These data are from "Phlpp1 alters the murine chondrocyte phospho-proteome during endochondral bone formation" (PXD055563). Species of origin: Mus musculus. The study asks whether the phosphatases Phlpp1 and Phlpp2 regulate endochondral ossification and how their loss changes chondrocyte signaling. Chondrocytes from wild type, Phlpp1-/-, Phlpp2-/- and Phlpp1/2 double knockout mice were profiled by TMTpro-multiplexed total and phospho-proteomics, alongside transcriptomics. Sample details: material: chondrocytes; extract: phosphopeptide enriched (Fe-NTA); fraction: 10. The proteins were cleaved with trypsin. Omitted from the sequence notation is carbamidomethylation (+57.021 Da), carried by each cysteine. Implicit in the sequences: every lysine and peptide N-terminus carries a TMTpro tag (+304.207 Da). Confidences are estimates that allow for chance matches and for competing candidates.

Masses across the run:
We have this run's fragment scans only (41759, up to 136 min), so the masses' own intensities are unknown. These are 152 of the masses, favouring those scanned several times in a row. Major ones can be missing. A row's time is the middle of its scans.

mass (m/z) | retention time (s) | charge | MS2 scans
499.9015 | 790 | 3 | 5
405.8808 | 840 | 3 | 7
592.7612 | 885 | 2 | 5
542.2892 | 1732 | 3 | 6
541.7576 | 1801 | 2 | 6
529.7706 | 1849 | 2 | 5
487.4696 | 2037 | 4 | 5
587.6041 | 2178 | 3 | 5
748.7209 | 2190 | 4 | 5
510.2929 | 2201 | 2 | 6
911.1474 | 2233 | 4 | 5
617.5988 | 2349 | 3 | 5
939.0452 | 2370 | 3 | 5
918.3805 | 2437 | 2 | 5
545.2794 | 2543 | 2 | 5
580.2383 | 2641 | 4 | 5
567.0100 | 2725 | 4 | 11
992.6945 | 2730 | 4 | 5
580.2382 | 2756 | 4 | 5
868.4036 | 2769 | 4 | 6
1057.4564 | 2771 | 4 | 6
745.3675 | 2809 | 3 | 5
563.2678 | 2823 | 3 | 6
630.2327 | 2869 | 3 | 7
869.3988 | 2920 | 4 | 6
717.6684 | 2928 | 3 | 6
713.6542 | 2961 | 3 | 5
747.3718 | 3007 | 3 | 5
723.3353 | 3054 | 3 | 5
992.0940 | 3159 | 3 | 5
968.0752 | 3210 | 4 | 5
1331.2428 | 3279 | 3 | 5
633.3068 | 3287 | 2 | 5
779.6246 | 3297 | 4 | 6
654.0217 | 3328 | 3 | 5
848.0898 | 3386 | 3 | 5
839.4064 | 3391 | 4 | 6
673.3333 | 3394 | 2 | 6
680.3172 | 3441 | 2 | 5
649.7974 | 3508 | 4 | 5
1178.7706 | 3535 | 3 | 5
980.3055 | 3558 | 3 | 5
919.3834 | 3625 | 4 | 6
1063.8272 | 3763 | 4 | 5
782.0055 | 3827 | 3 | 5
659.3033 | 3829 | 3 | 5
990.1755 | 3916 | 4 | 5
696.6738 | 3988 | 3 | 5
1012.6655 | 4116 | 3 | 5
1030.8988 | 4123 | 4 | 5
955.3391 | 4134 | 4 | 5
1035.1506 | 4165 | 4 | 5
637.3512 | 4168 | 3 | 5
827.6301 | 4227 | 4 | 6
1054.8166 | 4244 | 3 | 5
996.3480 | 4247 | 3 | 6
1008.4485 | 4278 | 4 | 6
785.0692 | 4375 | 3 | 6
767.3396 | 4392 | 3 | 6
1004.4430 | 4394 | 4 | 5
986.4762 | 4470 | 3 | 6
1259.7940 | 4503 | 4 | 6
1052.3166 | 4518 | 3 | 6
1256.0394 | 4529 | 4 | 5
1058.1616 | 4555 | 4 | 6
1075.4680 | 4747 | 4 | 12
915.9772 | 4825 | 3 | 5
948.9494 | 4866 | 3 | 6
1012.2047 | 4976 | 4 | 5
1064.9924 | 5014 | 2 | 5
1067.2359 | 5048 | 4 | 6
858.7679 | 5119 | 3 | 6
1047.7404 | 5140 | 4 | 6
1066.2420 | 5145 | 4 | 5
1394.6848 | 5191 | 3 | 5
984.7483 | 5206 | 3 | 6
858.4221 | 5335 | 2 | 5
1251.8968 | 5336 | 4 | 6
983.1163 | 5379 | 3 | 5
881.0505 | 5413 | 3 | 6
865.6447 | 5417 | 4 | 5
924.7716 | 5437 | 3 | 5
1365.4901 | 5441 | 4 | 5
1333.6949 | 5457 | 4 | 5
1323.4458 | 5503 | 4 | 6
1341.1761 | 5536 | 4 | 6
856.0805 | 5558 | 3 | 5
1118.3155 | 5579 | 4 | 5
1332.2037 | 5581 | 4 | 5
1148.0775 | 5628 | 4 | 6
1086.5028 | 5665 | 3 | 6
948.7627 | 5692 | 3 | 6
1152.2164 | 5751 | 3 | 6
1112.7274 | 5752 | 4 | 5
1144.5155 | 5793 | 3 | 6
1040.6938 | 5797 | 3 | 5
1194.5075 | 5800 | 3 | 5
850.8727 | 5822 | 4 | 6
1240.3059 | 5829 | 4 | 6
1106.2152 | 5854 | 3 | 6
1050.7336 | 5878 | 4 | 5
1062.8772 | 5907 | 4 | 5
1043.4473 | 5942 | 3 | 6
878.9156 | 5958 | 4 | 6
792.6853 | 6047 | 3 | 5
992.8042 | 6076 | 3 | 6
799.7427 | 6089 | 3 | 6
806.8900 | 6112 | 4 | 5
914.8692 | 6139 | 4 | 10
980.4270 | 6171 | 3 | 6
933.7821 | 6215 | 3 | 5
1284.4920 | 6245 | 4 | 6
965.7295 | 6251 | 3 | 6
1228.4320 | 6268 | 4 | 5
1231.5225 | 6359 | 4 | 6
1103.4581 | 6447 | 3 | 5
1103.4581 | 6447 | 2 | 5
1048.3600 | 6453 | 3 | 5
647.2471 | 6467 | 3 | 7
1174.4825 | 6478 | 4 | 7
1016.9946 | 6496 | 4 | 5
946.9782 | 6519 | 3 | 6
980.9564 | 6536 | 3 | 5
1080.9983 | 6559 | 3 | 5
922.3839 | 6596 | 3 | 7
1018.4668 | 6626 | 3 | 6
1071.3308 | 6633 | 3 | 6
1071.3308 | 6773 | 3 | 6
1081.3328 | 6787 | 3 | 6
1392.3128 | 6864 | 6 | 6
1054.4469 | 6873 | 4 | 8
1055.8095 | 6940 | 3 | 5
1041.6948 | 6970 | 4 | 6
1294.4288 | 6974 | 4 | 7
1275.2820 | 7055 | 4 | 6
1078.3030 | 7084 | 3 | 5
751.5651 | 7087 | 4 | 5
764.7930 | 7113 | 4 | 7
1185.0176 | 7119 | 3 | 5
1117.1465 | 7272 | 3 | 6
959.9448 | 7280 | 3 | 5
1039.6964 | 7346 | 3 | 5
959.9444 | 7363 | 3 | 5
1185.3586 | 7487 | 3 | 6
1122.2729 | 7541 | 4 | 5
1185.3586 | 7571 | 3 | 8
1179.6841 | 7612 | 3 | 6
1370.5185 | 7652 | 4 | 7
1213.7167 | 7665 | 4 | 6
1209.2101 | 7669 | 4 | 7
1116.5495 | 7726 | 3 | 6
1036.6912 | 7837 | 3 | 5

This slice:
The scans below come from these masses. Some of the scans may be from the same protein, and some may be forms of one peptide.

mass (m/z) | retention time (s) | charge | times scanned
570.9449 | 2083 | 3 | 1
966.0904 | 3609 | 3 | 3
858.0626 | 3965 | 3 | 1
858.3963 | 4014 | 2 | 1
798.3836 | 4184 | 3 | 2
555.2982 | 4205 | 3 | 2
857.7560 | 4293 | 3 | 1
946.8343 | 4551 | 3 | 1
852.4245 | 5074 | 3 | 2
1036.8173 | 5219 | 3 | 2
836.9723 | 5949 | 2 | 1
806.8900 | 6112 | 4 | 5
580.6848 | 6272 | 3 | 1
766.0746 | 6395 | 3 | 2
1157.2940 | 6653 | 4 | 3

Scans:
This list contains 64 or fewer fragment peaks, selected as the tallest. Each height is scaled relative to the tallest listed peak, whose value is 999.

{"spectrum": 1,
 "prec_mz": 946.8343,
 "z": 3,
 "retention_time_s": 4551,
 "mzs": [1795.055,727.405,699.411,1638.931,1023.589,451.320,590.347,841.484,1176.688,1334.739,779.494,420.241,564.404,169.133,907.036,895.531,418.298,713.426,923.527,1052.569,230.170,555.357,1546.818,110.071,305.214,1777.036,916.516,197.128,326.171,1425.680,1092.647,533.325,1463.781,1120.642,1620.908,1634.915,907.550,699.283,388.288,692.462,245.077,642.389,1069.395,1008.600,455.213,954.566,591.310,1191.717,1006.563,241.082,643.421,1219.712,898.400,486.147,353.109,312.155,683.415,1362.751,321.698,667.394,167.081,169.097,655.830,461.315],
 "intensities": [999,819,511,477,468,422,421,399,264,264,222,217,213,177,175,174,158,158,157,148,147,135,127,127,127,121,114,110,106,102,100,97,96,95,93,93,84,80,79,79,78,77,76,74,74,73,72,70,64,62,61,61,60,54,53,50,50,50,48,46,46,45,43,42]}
Ion assignments: y1 +K 451.320; y2 +L 564.404; y3 +Q 692.462; y4 +S 779.494; y5 +Q 907.550; y6 +T 1008.600; y8 +PA 1176.688; b1 +L 418.298; b2 +H 555.357; b3 +S 642.389; b3++ 321.698; b4 +A 713.426; b5 +Q 841.484; b6 +L 954.566; b7-H3PO4 1023.589; b8-H3PO4 1120.642; b9-H3PO4 1219.712; b10-H3PO4 1334.739; b11-H3PO4 1463.781; int(PVD) 312.155; imm. H 110.071; tag ion 305.214
Interpretation: LHSAQLS[+79.9663]PVDETPATQSQLK
Match probability: 98%
From: Centromere protein U (Cenpu, Q8C4M7)

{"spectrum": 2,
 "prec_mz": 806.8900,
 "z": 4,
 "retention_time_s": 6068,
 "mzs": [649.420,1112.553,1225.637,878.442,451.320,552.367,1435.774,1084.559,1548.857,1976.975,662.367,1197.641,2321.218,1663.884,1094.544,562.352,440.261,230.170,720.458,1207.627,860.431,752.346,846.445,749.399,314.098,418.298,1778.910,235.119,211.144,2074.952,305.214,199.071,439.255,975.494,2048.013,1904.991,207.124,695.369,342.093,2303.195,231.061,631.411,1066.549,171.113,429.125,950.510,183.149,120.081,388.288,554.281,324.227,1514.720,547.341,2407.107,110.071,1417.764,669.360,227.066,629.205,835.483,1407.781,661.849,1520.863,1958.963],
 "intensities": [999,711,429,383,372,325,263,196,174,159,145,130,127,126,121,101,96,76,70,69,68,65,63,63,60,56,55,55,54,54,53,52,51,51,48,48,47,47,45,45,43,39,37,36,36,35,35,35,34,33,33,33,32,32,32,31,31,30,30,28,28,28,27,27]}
Ion assignments: y1 +K 451.320; y2 +T 552.367; y3 +P 649.420; y4 +A 720.458; y5 +D 835.483; y6 +D 950.510; b1 +I 418.298; b2 +E 547.341; b3 +D 662.367; b4 +S 749.399; b5 +E 878.442; b6 +P 975.494; b7 +H 1112.553; b8 +I 1225.637; b9++ +P 661.849; b10 +L 1435.774; b11 +I 1548.857; b12 +D 1663.884; b13 +D 1778.910; b15 +T[+79.9663]D 2074.952; y3-H2O 631.411; b5-H2O 860.431; b7-H2O 1094.544; b8-H2O 1207.627; b10-H2O 1417.764; b15-H3PO4 1976.975; b16-H3PO4 2048.013; b19-H3PO4 2407.107; a7 1084.559; a8 1197.641; a10 1407.781; a11 1520.863; int(IP-CO) 183.149; int(PH-CO) 207.124; int(IP) 211.144; int(DD) 231.061; int(PH) 235.119; int(IPL) 324.227; int(PLID) 439.255; int(PLIDD) 554.281; imm. H 110.071; tag ion 305.214
Interpretation: IEDSEPHIPLIDDT[+79.9663]DAEDDAPTK
Match probability: 99%
From: Plasma membrane calcium-transporting ATPase 1 (Atp2b1, G5E829)

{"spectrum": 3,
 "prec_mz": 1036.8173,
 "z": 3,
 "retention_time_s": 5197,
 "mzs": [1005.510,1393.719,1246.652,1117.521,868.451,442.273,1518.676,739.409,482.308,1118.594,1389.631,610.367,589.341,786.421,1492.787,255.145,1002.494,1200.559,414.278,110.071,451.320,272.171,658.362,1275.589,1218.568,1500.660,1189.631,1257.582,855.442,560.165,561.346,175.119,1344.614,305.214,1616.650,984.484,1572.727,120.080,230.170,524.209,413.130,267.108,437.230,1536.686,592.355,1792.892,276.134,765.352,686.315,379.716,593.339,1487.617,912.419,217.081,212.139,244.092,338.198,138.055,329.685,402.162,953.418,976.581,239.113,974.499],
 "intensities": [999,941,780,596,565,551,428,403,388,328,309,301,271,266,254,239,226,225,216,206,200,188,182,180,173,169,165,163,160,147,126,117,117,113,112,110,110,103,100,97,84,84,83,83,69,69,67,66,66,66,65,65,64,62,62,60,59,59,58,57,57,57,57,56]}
Ion assignments: y1 +R 175.119; y2 +P 272.171; y4 +PL 482.308; y5 +Q 610.367; y6 +E 739.409; y7 +E 868.451; y8 +H 1005.510; y9 +L 1118.594; y10 +A 1189.631; y11 +G 1246.652; y12 +F 1393.719; y13 +V 1492.787; y16 +GNE 1792.892; b1 +H 442.273; b2 +F 589.341; b10 1487.617; b11 +E 1616.650; y2-NH3 255.145; y5-NH3 593.339; b3-H3PO4 658.362; b3-H3PO4++ 329.685; b4-H3PO4 786.421; b5-H2O 953.418; b5-H3PO4++ 437.230; b6-H3PO4 1002.494; b7-H3PO4 1117.521; b8-H3PO4 1218.568; b9-H3PO4 1275.589; b10-H3PO4 1389.631; b11-H3PO4 1518.676; a1 414.278; a2 561.346; int(SE) 217.081; int(HE-CO) 239.113; int(NE) 244.092; int(HE) 267.108; int(FGA) 276.134; int(TGNE) 402.162; int(HEEQ) 524.209; imm. H 110.071; imm. F 120.080; tag ion 305.214
Interpretation: HFS[+79.9663]QSEDTGNEVFGALHEEQPLPR
Match probability: 95%
From: Ral GTPase activating protein, alpha subunit 1 (Ralgapa1, A0A2I3BRX9)

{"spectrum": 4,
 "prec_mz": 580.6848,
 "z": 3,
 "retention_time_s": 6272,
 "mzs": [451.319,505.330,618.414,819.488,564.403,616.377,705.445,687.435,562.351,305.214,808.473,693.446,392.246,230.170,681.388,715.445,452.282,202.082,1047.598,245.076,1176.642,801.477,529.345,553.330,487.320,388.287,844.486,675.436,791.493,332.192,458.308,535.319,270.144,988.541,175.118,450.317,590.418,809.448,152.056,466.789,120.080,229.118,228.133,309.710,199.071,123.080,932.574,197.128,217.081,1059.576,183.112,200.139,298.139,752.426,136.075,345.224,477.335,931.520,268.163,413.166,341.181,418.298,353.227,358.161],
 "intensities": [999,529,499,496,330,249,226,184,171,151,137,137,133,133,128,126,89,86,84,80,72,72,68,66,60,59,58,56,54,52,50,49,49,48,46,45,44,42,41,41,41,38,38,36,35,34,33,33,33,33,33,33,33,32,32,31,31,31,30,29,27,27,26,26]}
Ion assignments: y1 +K 451.319; y2 +I 564.403; y3 +E 693.446; y4 +D 808.473; b1 +S 392.246; b2 +L 505.330; b3 +L 618.414; b4 +S 705.445; b5 +N 819.488; b6 +L 932.574; b7 +D 1047.598; b8 +E 1176.642; y3-H2O 675.436; b2-H2O 487.320; b4-H2O 687.435; b5-H2O 801.477; a2 477.335; a3 590.418; a5 791.493; int(NL-CO) 200.139; int(SN) 202.082; int(DE-CO) 217.081; int(NL) 228.133; int(LD) 229.118; int(DE) 245.076; int(LDE) 358.161; tag ion 305.214
Interpretation: SLLSNLDEIK
Match probability: 99%
From: Programmed cell death 6-interacting protein (Pdcd6ip, Q9WU78)

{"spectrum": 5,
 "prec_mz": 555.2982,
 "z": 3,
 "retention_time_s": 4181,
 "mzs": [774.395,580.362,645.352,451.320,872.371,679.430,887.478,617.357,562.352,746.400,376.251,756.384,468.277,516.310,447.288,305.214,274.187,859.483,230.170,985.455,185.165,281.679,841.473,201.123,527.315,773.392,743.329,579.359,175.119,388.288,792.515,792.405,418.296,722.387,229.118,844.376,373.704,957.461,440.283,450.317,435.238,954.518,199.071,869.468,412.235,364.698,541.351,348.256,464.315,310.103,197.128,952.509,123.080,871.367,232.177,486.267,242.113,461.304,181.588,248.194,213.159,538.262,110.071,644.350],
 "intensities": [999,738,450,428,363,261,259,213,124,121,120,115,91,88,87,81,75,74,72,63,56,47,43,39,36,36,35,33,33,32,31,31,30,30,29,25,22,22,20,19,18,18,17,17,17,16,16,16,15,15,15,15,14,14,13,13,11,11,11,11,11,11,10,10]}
Ion assignments: y1 +K 451.320; y2 +E 580.362; y3 +V 679.430; y4 +L 792.515; b1 +A 376.251; b2 +A 447.288; b4 +S[+79.9663]E 743.329; b5 +E 872.371; b6 +L 985.455; y2-H2O 562.352; y2-H2O++ 281.679; b3-H3PO4 516.310; b4-H3PO4 645.352; b5-H3PO4 774.395; b6-H3PO4 887.478; a1 348.256; a5 844.376; a6 957.461; int(LV-CO) 185.165; int(VE-CO) 201.123; int(LV) 213.159; int(VE) 229.118; tag ion 305.214
Interpretation: AAS[+79.9663]EELVEK
Match probability: 99%
From: FYVE, RhoGEF and PH domain-containing protein 6 (Fgd6, Q69ZL1)

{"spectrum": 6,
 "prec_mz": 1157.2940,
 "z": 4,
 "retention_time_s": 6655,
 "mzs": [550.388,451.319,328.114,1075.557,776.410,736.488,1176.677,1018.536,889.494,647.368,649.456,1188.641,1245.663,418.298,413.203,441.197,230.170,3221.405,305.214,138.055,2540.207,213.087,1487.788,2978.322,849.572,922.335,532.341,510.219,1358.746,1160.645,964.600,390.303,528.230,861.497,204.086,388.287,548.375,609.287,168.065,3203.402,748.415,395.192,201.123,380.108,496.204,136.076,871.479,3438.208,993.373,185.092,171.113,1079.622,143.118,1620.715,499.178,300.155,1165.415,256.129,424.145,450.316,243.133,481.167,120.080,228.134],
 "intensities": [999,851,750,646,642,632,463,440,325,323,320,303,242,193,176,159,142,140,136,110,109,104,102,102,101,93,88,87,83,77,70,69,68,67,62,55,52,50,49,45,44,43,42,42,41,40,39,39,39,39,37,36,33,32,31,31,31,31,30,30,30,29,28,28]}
Ion assignments: y1 +K 451.319; y2 +V 550.388; y3 +V 649.456; y4 +S 736.488; y5 +I 849.572; y6 +D 964.600; y7 +D 1079.622; y8 +P 1176.677; b1 +I 418.298; b2 +N 532.341; b3 +D 647.368; b4 +E 776.410; b5 +L 889.494; b6 +E 1018.536; b7 +G 1075.557; b8 +L 1188.641; b9 +G 1245.663; b10 +L 1358.746; b11 +E 1487.788; b5-H2O 871.479; b22-H3PO4 2540.207; b25-H3PO4 2978.322; a1 390.303; a4 748.415; a5 861.497; a8 1160.645; int(GL-CO) 143.118; int(GL) 171.113; int(PD-CO) 185.092; int(SL) 201.123; int(PD) 213.087; int(GLG) 228.134; int(EL) 243.133; int(LEG) 300.155; int(PDD) 328.114; int(SLPD) 413.203; int(LPDD) 441.197; int(PDDIS) 528.230; imm. Y 136.076; tag ion 305.214
Interpretation: INDELEGLGLEGGS[+79.9663]EGEAPRDDCYDSSSLPDDISVVK
Match probability: 70%
Alternatives: INDELEGLGLEGGSEGEAPRDDCYDS[+79.9663]SSLPDDISVVK (prob. 10%); INDELEGLGLEGGSEGEAPRDDCYDSSS[+79.9663]LPDDISVVK (prob. 10%); INDELEGLGLEGGSEGEAPRDDCYDSS[+79.9663]SLPDDISVVK (prob. 5%)
From: BEN domain-containing protein 3 (Bend3, Q6PAL0)

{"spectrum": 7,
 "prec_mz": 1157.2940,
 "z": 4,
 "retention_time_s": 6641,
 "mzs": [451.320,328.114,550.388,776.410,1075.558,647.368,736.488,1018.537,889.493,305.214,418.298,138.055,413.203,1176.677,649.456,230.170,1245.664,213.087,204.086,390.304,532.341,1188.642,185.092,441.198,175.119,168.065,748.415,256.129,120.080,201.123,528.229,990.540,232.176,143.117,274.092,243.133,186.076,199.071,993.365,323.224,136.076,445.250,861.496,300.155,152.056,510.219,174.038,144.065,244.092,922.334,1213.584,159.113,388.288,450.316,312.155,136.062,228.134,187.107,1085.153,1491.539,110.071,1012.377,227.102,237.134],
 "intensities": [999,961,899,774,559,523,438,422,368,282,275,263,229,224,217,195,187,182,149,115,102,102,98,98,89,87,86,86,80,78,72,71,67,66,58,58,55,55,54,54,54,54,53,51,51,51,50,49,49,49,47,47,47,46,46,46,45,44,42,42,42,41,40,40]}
Ion assignments: y1 +K 451.320; y2 +V 550.388; y3 +V 649.456; y4 +S 736.488; y8 1176.677; b1 +I 418.298; b2 +N 532.341; b3 +D 647.368; b4 +E 776.410; b5 +L 889.493; b6 +E 1018.537; b7 +G 1075.558; b8 +L 1188.642; b9 +G 1245.664; a1 390.304; a4 748.415; a5 861.496; a6 990.540; int(SV-CO) 159.113; int(PD-CO) 185.092; int(SV) 187.107; int(SL) 201.123; int(PD) 213.087; int(GLG) 228.134; int(EL) 243.133; int(EGG) 244.092; int(LEG) 300.155; int(PDD) 328.114; int(SLPD) 413.203; int(LPDD) 441.198; int(PDDIS) 528.229; imm. Y 136.076; tag ion 305.214
Interpretation: INDELEGLGLEGGS[+79.9663]EGEAPRDDCYDSSSLPDDISVVK
Match probability: 25%
Alternatives: INDELEGLGLEGGSEGEAPRDDCYDS[+79.9663]SSLPDDISVVK (prob. 20%); INDELEGLGLEGGSEGEAPRDDCYDSS[+79.9663]SLPDDISVVK (prob. 20%); INDELEGLGLEGGSEGEAPRDDCYDSSS[+79.9663]LPDDISVVK (prob. 20%); something unlisted (prob. 15%)
From: BEN domain-containing protein 3 (Bend3, Q6PAL0)

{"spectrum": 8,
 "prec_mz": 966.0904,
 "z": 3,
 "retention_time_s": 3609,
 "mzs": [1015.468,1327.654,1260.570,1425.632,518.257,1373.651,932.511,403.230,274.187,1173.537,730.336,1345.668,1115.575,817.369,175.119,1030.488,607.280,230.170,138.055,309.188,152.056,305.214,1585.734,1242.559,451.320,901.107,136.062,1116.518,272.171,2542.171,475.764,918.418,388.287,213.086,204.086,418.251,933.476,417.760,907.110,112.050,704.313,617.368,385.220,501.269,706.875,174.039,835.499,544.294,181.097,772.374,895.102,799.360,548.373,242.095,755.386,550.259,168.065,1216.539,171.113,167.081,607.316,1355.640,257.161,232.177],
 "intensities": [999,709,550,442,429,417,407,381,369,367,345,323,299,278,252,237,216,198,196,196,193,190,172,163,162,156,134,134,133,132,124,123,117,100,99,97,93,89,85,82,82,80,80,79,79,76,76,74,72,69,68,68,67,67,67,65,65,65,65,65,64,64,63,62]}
Ion assignments: y1 +R 175.119; y2 +V 274.187; y3 +E 403.230; y4 +D 518.257; y6 +PD 730.336; y7 +S 817.369; y8 +T 918.418; y9 +P 1015.468; y10 +T 1116.518; y11 +G 1173.537; y12 +S 1260.570; y13 +I 1373.651; y15 +PD 1585.734; b6 1030.488; y2-NH3 257.161; y3-H2O 385.220; y7-H2O 799.360; y12-H2O 1242.559; y13-H2O 1355.640; b3-H3PO4 617.368; b3-H3PO4++ 309.188; b6-H3PO4 932.511; b7-H3PO4++ 550.259; b8-H3PO4++ 607.280; b10-H3PO4 1425.632; int(PD) 213.086; tag ion 305.214
Interpretation: S[+79.9663]RSLSN[+0.9840]S[+79.9663]NPDISGTPTSPDDEVR
Match probability: 90%
From: Dedicator of cytokinesis protein 7 (Dock7, Q8R1A4)

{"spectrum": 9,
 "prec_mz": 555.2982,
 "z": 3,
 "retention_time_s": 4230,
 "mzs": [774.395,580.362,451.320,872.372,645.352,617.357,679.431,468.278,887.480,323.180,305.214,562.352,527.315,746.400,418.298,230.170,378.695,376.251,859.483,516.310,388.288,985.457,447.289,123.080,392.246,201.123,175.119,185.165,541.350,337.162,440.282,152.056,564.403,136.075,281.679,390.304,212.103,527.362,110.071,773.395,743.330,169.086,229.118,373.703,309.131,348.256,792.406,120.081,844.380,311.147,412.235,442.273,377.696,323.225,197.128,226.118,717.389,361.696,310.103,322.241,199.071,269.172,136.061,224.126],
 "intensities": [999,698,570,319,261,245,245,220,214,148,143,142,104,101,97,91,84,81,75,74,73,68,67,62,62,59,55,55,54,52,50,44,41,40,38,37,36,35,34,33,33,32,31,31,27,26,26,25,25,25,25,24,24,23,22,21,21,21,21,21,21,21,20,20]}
The same precursor as scan 5. Recurring here: that scan's b1, b2, b4, b5, b6, y1, y2 and y3.
Ion assignments: y1 +K 451.320; y2 +E 580.362; y3 +V 679.431; b1 +A 376.251; b2 +A 447.289; b4 +S[+79.9663]E 743.330; b5 +E 872.372; b6 +L 985.457; y2-H2O 562.352; y2-H2O++ 281.679; b3-H3PO4 516.310; b4-H3PO4 645.352; b5-H3PO4 774.395; b6-H3PO4 887.480; a1 348.256; a5 844.380; int(VE-CO) 201.123; int(VE) 229.118; tag ion 305.214
Interpretation: AAS[+79.9663]EELVEK
Match probability: 99%
From: FYVE, RhoGEF and PH domain-containing protein 6 (Fgd6, Q69ZL1)

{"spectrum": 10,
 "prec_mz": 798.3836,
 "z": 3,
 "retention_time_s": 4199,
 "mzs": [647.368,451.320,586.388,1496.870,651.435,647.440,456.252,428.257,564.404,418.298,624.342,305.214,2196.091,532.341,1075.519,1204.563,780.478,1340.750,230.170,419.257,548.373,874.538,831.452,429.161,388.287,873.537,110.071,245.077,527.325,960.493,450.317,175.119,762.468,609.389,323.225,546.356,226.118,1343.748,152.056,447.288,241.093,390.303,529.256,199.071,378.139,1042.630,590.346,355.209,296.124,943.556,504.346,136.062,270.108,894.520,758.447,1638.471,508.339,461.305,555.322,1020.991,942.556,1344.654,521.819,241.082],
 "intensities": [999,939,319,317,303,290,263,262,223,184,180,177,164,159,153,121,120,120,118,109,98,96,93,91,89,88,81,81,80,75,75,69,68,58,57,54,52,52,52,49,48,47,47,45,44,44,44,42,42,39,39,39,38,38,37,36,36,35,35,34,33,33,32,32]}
Ion assignments: y1 +K 451.320; y2 +I 564.404; y3 +S 651.435; y4 +E 780.478; y5 +N 894.520; b1 +N 419.257; b2 +L 532.341; b3 +D 647.368; b5 +PS 831.452; b6 +E 960.493; b7 +D 1075.519; b8 +E 1204.563; y4-H2O 762.468; a2 504.346; int(ED) 245.077; int(DPSE) 429.161; tag ion 305.214
Interpretation: NLDPSEDEAS[+79.9663]GNESIK
Match probability: 99%
From: Centromere protein U (Cenpu, Q8C4M7)

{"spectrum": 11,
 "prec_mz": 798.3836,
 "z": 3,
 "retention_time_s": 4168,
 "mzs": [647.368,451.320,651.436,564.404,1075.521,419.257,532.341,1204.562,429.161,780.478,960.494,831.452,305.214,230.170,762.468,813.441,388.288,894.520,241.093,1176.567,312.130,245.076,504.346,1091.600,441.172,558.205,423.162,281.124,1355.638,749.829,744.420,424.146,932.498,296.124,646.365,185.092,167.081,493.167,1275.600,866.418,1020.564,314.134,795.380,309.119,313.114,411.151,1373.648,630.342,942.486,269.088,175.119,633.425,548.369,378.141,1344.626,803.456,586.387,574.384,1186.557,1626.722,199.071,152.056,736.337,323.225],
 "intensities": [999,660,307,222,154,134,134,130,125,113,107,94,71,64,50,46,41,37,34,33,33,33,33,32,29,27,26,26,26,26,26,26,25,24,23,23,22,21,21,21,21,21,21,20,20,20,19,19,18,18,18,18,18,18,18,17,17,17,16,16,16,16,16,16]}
Same precursor as scan 10. Shared peaks include scan 10's b6, b7, b8, y1, y2, y3, y4 and y5.
Ion assignments: y1 +K 451.320; y2 +I 564.404; y3 +S 651.436; y4 +E 780.478; y5 +N 894.520; b1 +N 419.257; b2 +L 532.341; b3 +D 647.368; b4 +P 744.420; b5 +S 831.452; b6 +E 960.494; b7 +D 1075.521; b8 +E 1204.562; b9 +A 1275.600; y3-H2O 633.425; y4-H2O 762.468; y7-H3PO4 1020.564; y8-H3PO4 1091.600; b3-NH3 630.342; b5-H2O 813.441; b6-H2O 942.486; b8-H2O 1186.557; b10-H3PO4 1344.626; a2 504.346; a5 803.456; a6 932.498; a8 1176.567; int(PS-H2O) 167.081; int(PS) 185.092; int(ED) 245.076; int(PSE-H2O) 296.124; int(PSE) 314.134; int(DPSE) 429.161; int(PSEDE) 558.205; tag ion 305.214
Interpretation: NLDPSEDEAS[+79.9663]GNESIK
Match probability: 99%
From: Centromere protein U (Cenpu, Q8C4M7)

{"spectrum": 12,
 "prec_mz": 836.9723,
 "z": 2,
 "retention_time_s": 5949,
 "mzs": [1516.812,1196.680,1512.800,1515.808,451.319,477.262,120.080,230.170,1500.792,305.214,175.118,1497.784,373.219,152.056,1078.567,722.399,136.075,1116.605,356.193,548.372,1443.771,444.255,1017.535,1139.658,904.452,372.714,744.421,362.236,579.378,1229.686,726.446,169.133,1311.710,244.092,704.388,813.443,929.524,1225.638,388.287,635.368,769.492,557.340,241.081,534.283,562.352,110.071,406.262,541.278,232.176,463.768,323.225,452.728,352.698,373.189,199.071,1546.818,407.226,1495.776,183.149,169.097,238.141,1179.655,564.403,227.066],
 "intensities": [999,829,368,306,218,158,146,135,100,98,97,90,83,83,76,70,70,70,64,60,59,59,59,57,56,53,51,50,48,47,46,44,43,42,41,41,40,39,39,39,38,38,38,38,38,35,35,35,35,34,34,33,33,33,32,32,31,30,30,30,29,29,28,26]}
Ion assignments: y1 +R 175.118; y3 +PT 373.219; y4 +A 444.255; y5 +L 557.340; y7 +LV 769.492; y8 +C 929.524; y10 +PI 1139.658; y11 +G 1196.680; y12 +D 1311.710; b1 +G 362.236; b2 +D 477.262; b3 +G 534.283; b5 +PI 744.421; b6 +C 904.452; b7 +L 1017.535; b8 +V 1116.605; b9 +L 1229.686; y3-NH3 356.193; y11-NH3 1179.655; int(CLV) 373.189; tag ion 305.214
Interpretation: GDGPICLVLAPTR
Match probability: 99%
From: Probable ATP-dependent RNA helicase DDX17 (Ddx17, Q501J6) (or a close relative)

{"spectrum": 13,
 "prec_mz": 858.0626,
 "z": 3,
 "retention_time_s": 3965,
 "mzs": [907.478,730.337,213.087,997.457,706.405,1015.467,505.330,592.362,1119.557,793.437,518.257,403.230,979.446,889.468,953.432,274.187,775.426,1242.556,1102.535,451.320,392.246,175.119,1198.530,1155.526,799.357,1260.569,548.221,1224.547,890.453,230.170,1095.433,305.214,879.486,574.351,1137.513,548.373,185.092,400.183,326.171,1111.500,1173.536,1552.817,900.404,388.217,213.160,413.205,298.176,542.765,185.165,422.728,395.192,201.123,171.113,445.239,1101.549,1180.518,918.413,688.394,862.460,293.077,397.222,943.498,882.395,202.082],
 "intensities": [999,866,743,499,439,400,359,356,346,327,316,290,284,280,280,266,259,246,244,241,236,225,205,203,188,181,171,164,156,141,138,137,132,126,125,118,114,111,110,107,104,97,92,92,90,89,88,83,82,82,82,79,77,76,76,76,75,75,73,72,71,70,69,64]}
Relative to scan 8, this peptide measures about 324.08 Da lighter. The peaks in common include scan 8's y1, y2, y3, y4 and y6. Moved by the same mass: scan 8's b6 to 706.405 (b4 here).
Ion assignments: y1 +R 175.119; y2 +V 274.187; y3 +E 403.230; y4 +D 518.257; y6 +PD 730.337; y9 +PTS[+79.9663] 1095.433; y9++ 548.221; b1 +S 392.246; b2 +L 505.330; b3 +S 592.362; b4 +N 706.405; b5 +S 793.437; b6 +N 907.478; b8 +PD 1119.557; y7-H3PO4 799.357; y7-H3PO4++ 400.183; y8-H3PO4 900.404; y9-H3PO4 997.457; y11-H3PO4 1155.526; y12-H3PO4 1242.556; b3-H2O 574.351; b4-H2O 688.394; b5-H2O 775.426; b6-H2O 889.468; b6-NH3 890.453; b8-H2O 1101.549; b8-NH3 1102.535; a6 879.486; int(PD-CO) 185.092; int(LS) 201.123; int(SN) 202.082; int(PD) 213.087; int(PDI) 326.171; int(PDIS) 413.205; tag ion 305.214
Interpretation: SLSNSNPDISGTPTS[+79.9663]PDDEVR
Match probability: 95%
From: Dedicator of cytokinesis protein 7 (Dock7, Q8R1A4)

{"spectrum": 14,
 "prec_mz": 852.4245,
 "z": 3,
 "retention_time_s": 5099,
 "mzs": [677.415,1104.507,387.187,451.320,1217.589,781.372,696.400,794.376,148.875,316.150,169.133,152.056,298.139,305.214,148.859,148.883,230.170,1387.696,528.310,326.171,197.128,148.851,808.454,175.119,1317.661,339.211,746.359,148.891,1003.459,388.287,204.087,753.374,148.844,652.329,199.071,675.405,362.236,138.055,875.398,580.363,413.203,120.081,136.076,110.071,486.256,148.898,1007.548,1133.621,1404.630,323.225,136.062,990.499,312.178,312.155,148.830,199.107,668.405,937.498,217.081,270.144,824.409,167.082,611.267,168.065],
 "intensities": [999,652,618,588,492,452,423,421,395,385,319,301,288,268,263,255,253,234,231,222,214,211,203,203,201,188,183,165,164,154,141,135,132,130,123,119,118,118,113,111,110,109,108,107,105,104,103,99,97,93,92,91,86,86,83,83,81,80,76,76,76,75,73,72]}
Ion assignments: y1 +K 451.320; y2 +E 580.363; y3 +P 677.415; y3++ 339.211; y4 +M 808.454; y5 +E 937.498; y7 +PV 1133.621; b1 +G 362.236; b5 794.376; b7 +PV 990.499; y12-NH3++ 824.409; b3-H3PO4 528.310; b5-H3PO4 696.400; b8-H3PO4 1007.548; b11-H2O 1404.630; int(VDT-H2O) 298.139; int(PVD) 312.155; int(VDT) 316.150; int(PVE) 326.171; int(PVDT) 413.203; tag ion 305.214
Interpretation: GPS[+79.9663]PAPVDTESPVEMPEK
Match probability: 99%
From: Telomere length regulation protein TEL2 homolog (Telo2, Q9DC40)

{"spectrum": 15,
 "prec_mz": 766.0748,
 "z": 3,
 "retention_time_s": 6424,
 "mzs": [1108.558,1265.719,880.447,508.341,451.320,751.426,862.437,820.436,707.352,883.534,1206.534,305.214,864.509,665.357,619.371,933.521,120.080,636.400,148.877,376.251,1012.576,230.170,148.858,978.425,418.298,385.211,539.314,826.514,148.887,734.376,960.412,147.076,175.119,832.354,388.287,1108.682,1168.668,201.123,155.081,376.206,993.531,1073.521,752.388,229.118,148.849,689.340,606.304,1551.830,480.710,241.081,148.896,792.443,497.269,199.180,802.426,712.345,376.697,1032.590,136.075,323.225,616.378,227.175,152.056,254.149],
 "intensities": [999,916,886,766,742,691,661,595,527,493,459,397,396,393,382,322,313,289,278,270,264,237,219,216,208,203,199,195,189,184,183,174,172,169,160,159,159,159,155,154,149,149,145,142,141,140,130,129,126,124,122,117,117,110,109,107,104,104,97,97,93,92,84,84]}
Ion assignments: y1 +K 451.320; y2 +G 508.341; y3 +Q 636.400; y4 +D 751.426; y5 +I 864.509; b1 +A 376.251; b2 +Y 539.314; b6 978.425; b8 +ID 1206.534; y3-NH3 619.371; b4-H3PO4 665.357; b5-H3PO4 752.388; b5-H2O 832.354; b6-H3PO4 880.447; b6-H2O 960.412; b7-H3PO4 993.531; b8-H3PO4 1108.558; int(IL-CO) 199.180; int(ID-CO) 201.123; int(IL) 227.175; int(ID) 229.118; imm. Y 136.075; tag ion 305.214
Interpretation: AYS[+79.9663]GSQIDILIDQGK
Match probability: 99%
From: S-formylglutathione hydrolase (Esd, Q9R0P3)

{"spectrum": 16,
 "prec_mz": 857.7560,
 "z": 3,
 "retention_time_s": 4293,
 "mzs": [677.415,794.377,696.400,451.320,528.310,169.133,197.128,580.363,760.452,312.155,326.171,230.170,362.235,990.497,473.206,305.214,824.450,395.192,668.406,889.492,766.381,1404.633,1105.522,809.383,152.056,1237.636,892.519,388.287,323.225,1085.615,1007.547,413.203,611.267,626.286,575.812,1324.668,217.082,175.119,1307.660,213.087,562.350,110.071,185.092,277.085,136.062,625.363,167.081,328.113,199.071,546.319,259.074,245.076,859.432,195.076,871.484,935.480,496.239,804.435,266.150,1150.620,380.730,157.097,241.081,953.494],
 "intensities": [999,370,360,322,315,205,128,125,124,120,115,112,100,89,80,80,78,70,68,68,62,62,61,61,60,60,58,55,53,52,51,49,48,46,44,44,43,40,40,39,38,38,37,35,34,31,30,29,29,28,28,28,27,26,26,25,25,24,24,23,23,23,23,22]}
Relative to scan 14, the neutral mass is about 15.99 Da heavier. Recurring here: that scan's b1, b5, b7, y1, y2 and y3. Moved by the same mass: scan 14's y4 to 824.450, y5 to 953.494.
Ion assignments: y1 +K 451.320; y2 +E 580.363; y3 +P 677.415; y4 +M[+15.9949] 824.450; y5 +E 953.494; b1 +G 362.235; b3 +PS[+79.9663] 626.286; b5 +PA 794.377; b7 +PV 990.497; b8 +D 1105.522; y2-H2O 562.350; y4-CH4SO 760.452; y5-CH4SO 889.492; y5-H2O 935.480; y7-CH4SO 1085.615; b3-H3PO4 528.310; b4-H3PO4 625.363; b5-H3PO4 696.400; b7-H3PO4 892.519; b8-H3PO4 1007.547; b10-H3PO4 1237.636; b11-H3PO4 1324.668; b11-H2O 1404.633; a5 766.381; int(SP-CO) 157.097; int(SP-H2O) 167.081; int(PV-CO) 169.133; int(SP) 185.092; int(PV) 197.128; int(DT-H2O) 199.071; int(DT) 217.082; int(EM[+15.9949]-H2O) 259.074; int(PAP) 266.150; int(EM[+15.9949]) 277.085; int(PVD) 312.155; int(PVE) 326.171; int(PVDT) 413.203; int(PVEM[+15.9949]) 473.206; tag ion 305.214
Interpretation: GPS[+79.9663]PAPVDTESPVEM[+15.9949]PEK
Match probability: 99%
From: Telomere length regulation protein TEL2 homolog (Telo2, Q9DC40)

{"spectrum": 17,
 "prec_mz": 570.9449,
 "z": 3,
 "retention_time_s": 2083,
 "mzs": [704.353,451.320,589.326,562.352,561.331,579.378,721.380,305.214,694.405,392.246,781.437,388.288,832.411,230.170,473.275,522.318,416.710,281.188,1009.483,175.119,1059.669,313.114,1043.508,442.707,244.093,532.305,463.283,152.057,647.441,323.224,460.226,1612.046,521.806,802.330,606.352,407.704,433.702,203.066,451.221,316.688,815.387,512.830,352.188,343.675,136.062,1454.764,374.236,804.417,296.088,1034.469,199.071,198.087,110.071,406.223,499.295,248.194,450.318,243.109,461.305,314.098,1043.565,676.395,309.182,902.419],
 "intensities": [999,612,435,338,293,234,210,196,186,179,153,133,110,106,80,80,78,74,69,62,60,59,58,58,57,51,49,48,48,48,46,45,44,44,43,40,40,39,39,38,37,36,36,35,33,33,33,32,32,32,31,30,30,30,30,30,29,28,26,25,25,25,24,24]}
Ion assignments: y1 +K 451.320; y2 +Q 579.378; y3 +D 694.405; y4 +S 781.437; b1 +S 392.246; b2 +A 463.283; b5 +S[+79.9663]GD 802.330; y2-NH3 562.352; y3-H2O 676.395; b3-H3PO4 532.305; b4-H3PO4 589.326; b5-H3PO4 704.353; b6-H3PO4 832.411; b8-H3PO4 1034.469; int(SD) 203.066; int(DQ) 244.093; tag ion 305.214
Interpretation: SAS[+79.9663]GDQSDQK
Match probability: 99%
From: Prolyl 4-hydroxylase subunit alpha-1 (P4ha1, Q60715)

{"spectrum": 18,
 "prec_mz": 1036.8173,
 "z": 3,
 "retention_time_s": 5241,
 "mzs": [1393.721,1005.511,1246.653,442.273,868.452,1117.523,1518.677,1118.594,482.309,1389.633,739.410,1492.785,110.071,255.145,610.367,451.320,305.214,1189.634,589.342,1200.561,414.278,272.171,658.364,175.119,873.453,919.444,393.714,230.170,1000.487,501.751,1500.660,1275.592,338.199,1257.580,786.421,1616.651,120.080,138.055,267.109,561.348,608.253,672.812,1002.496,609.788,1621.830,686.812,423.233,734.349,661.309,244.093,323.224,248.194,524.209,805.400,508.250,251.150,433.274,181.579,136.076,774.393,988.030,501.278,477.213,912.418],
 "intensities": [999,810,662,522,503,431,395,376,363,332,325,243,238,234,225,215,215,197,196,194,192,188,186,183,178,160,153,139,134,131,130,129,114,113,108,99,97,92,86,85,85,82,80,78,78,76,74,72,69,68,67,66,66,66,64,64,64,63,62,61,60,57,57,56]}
Same precursor as scan 3. Shared peaks include scan 3's y6, y7, y8, y9, y10, y11, y12 and y13.
Ion assignments: y1 +R 175.119; y2 +P 272.171; y4 +PL 482.309; y5 +Q 610.367; y6 +E 739.410; y7 +E 868.452; y8 +H 1005.511; y9 +L 1118.594; y10 +A 1189.634; y11 +G 1246.653; y12 +F 1393.721; y13 +V 1492.785; y14 +E 1621.830; b1 +H 442.273; b2 +F 589.342; b7++ 608.253; b11 1616.651; y2-NH3 255.145; b3-H3PO4 658.364; b4-H3PO4 786.421; b4-H3PO4++ 393.714; b5-H3PO4 873.453; b5-H2O++ 477.213; b6-H3PO4 1002.496; b6-H3PO4++ 501.751; b7-H3PO4 1117.523; b8-H3PO4++ 609.788; b9-H3PO4 1275.592; b10-H3PO4 1389.633; b11-H3PO4 1518.677; a1 414.278; a2 561.348; int(NE) 244.093; int(LH) 251.150; int(HE) 267.109; int(HEEQ) 524.209; imm. H 110.071; imm. F 120.080; tag ion 305.214
Interpretation: HFS[+79.9663]QSEDTGNEVFGALHEEQPLPR
Match probability: 85%
Alternatives: HFSQS[+79.9663]EDTGNEVFGALHEEQPLPR (prob. 15%)
From: Ral GTPase activating protein, alpha subunit 1 (Ralgapa1, A0A2I3BRX9)

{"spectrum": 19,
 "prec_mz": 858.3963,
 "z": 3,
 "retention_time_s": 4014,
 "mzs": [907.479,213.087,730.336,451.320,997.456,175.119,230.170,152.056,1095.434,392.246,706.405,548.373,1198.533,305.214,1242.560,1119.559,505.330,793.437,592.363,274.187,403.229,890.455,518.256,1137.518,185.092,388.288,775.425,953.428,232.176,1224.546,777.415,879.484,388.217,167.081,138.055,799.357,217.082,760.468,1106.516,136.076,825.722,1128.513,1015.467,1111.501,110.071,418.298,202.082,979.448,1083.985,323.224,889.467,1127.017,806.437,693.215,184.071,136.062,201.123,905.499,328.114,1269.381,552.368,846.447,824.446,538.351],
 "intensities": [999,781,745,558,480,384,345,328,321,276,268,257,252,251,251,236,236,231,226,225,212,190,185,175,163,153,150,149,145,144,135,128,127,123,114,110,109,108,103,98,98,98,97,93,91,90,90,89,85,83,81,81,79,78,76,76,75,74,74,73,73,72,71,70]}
Ion assignments: y1 +R 175.119; y2 +V 274.187; y3 +E 403.229; y4 +D 518.256; y6 +PD 730.336; y9 +PTS[+79.9663] 1095.434; b1 +S 392.246; b2 +L 505.330; b3 +S 592.363; b4 +N 706.405; b5 +S 793.437; b6 +N 907.479; b8 +PD 1119.559; y7-H3PO4 799.357; y9-H3PO4 997.456; y12-H3PO4 1242.560; b5-H2O 775.425; b6-H2O 889.467; b6-NH3 890.455; a6 879.484; int(SN-H2O) 184.071; int(PD-CO) 185.092; int(LS) 201.123; int(SN) 202.082; int(PD) 213.087; int(PDD) 328.114; int(PTS[+79.9663]PDD) 693.215; tag ion 305.214
Interpretation: SLSNSNPDISGTPTS[+79.9663]PDDEVR as its M+1 isotope
Match probability: 95%
From: Dedicator of cytokinesis protein 7 (Dock7, Q8R1A4)

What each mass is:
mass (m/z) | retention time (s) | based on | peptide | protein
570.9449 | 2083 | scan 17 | SAS[+79.9663]GDQSDQK | P4ha1
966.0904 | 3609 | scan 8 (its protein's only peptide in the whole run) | S[+79.9663]RSLSN[+0.9840]S[+79.9663]NPDISGTPTSPDDEVR | Dock7 (rests on one peptide)
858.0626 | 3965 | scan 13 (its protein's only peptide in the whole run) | SLSNSNPDISGTPTS[+79.9663]PDDEVR | Dock7 (rests on one peptide)
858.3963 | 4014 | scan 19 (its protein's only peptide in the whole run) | SLSNSNPDISGTPTS[+79.9663]PDDEVR as its M+1 isotope | Dock7 (rests on one peptide)
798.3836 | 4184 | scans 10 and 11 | NLDPSEDEAS[+79.9663]GNESIK | Cenpu
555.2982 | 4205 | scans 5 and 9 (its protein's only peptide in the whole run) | AAS[+79.9663]EELVEK | Fgd6 (rests on one peptide)
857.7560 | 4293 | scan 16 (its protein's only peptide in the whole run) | GPS[+79.9663]PAPVDTESPVEM[+15.9949]PEK | Telo2 (rests on one peptide)
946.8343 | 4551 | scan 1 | LHSAQLS[+79.9663]PVDETPATQSQLK | Cenpu
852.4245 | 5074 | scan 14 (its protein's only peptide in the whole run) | GPS[+79.9663]PAPVDTESPVEMPEK | Telo2 (rests on one peptide)
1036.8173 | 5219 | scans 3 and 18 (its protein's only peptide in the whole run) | HFS[+79.9663]QSEDTGNEVFGALHEEQPLPR | Ralgapa1 (rests on one peptide)
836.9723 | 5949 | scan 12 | GDGPICLVLAPTR | Ddx17 (or a close relative)
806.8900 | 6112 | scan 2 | IEDSEPHIPLIDDT[+79.9663]DAEDDAPTK | Atp2b1
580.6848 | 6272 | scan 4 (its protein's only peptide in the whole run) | SLLSNLDEIK | Pdcd6ip (rests on one peptide)
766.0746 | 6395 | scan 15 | AYS[+79.9663]GSQIDILIDQGK | Esd
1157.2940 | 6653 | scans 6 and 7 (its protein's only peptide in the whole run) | INDELEGLGLEGGS[+79.9663]EGEAPRDDCYDSSSLPDDISVVK (site uncertain) | Bend3 (rests on one peptide)

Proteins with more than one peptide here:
- Scans 1, 10 and 11: 2 peptides of Centromere protein U (Cenpu, Q8C4M7). These scans cover residues 102-117 and 180-199 of its 410 residues.
- Scans 8, 13 and 19: 2 peptides of Dedicator of cytokinesis protein 7 (Dock7, Q8R1A4). These scans cover residues 894-916 of its 2130 residues.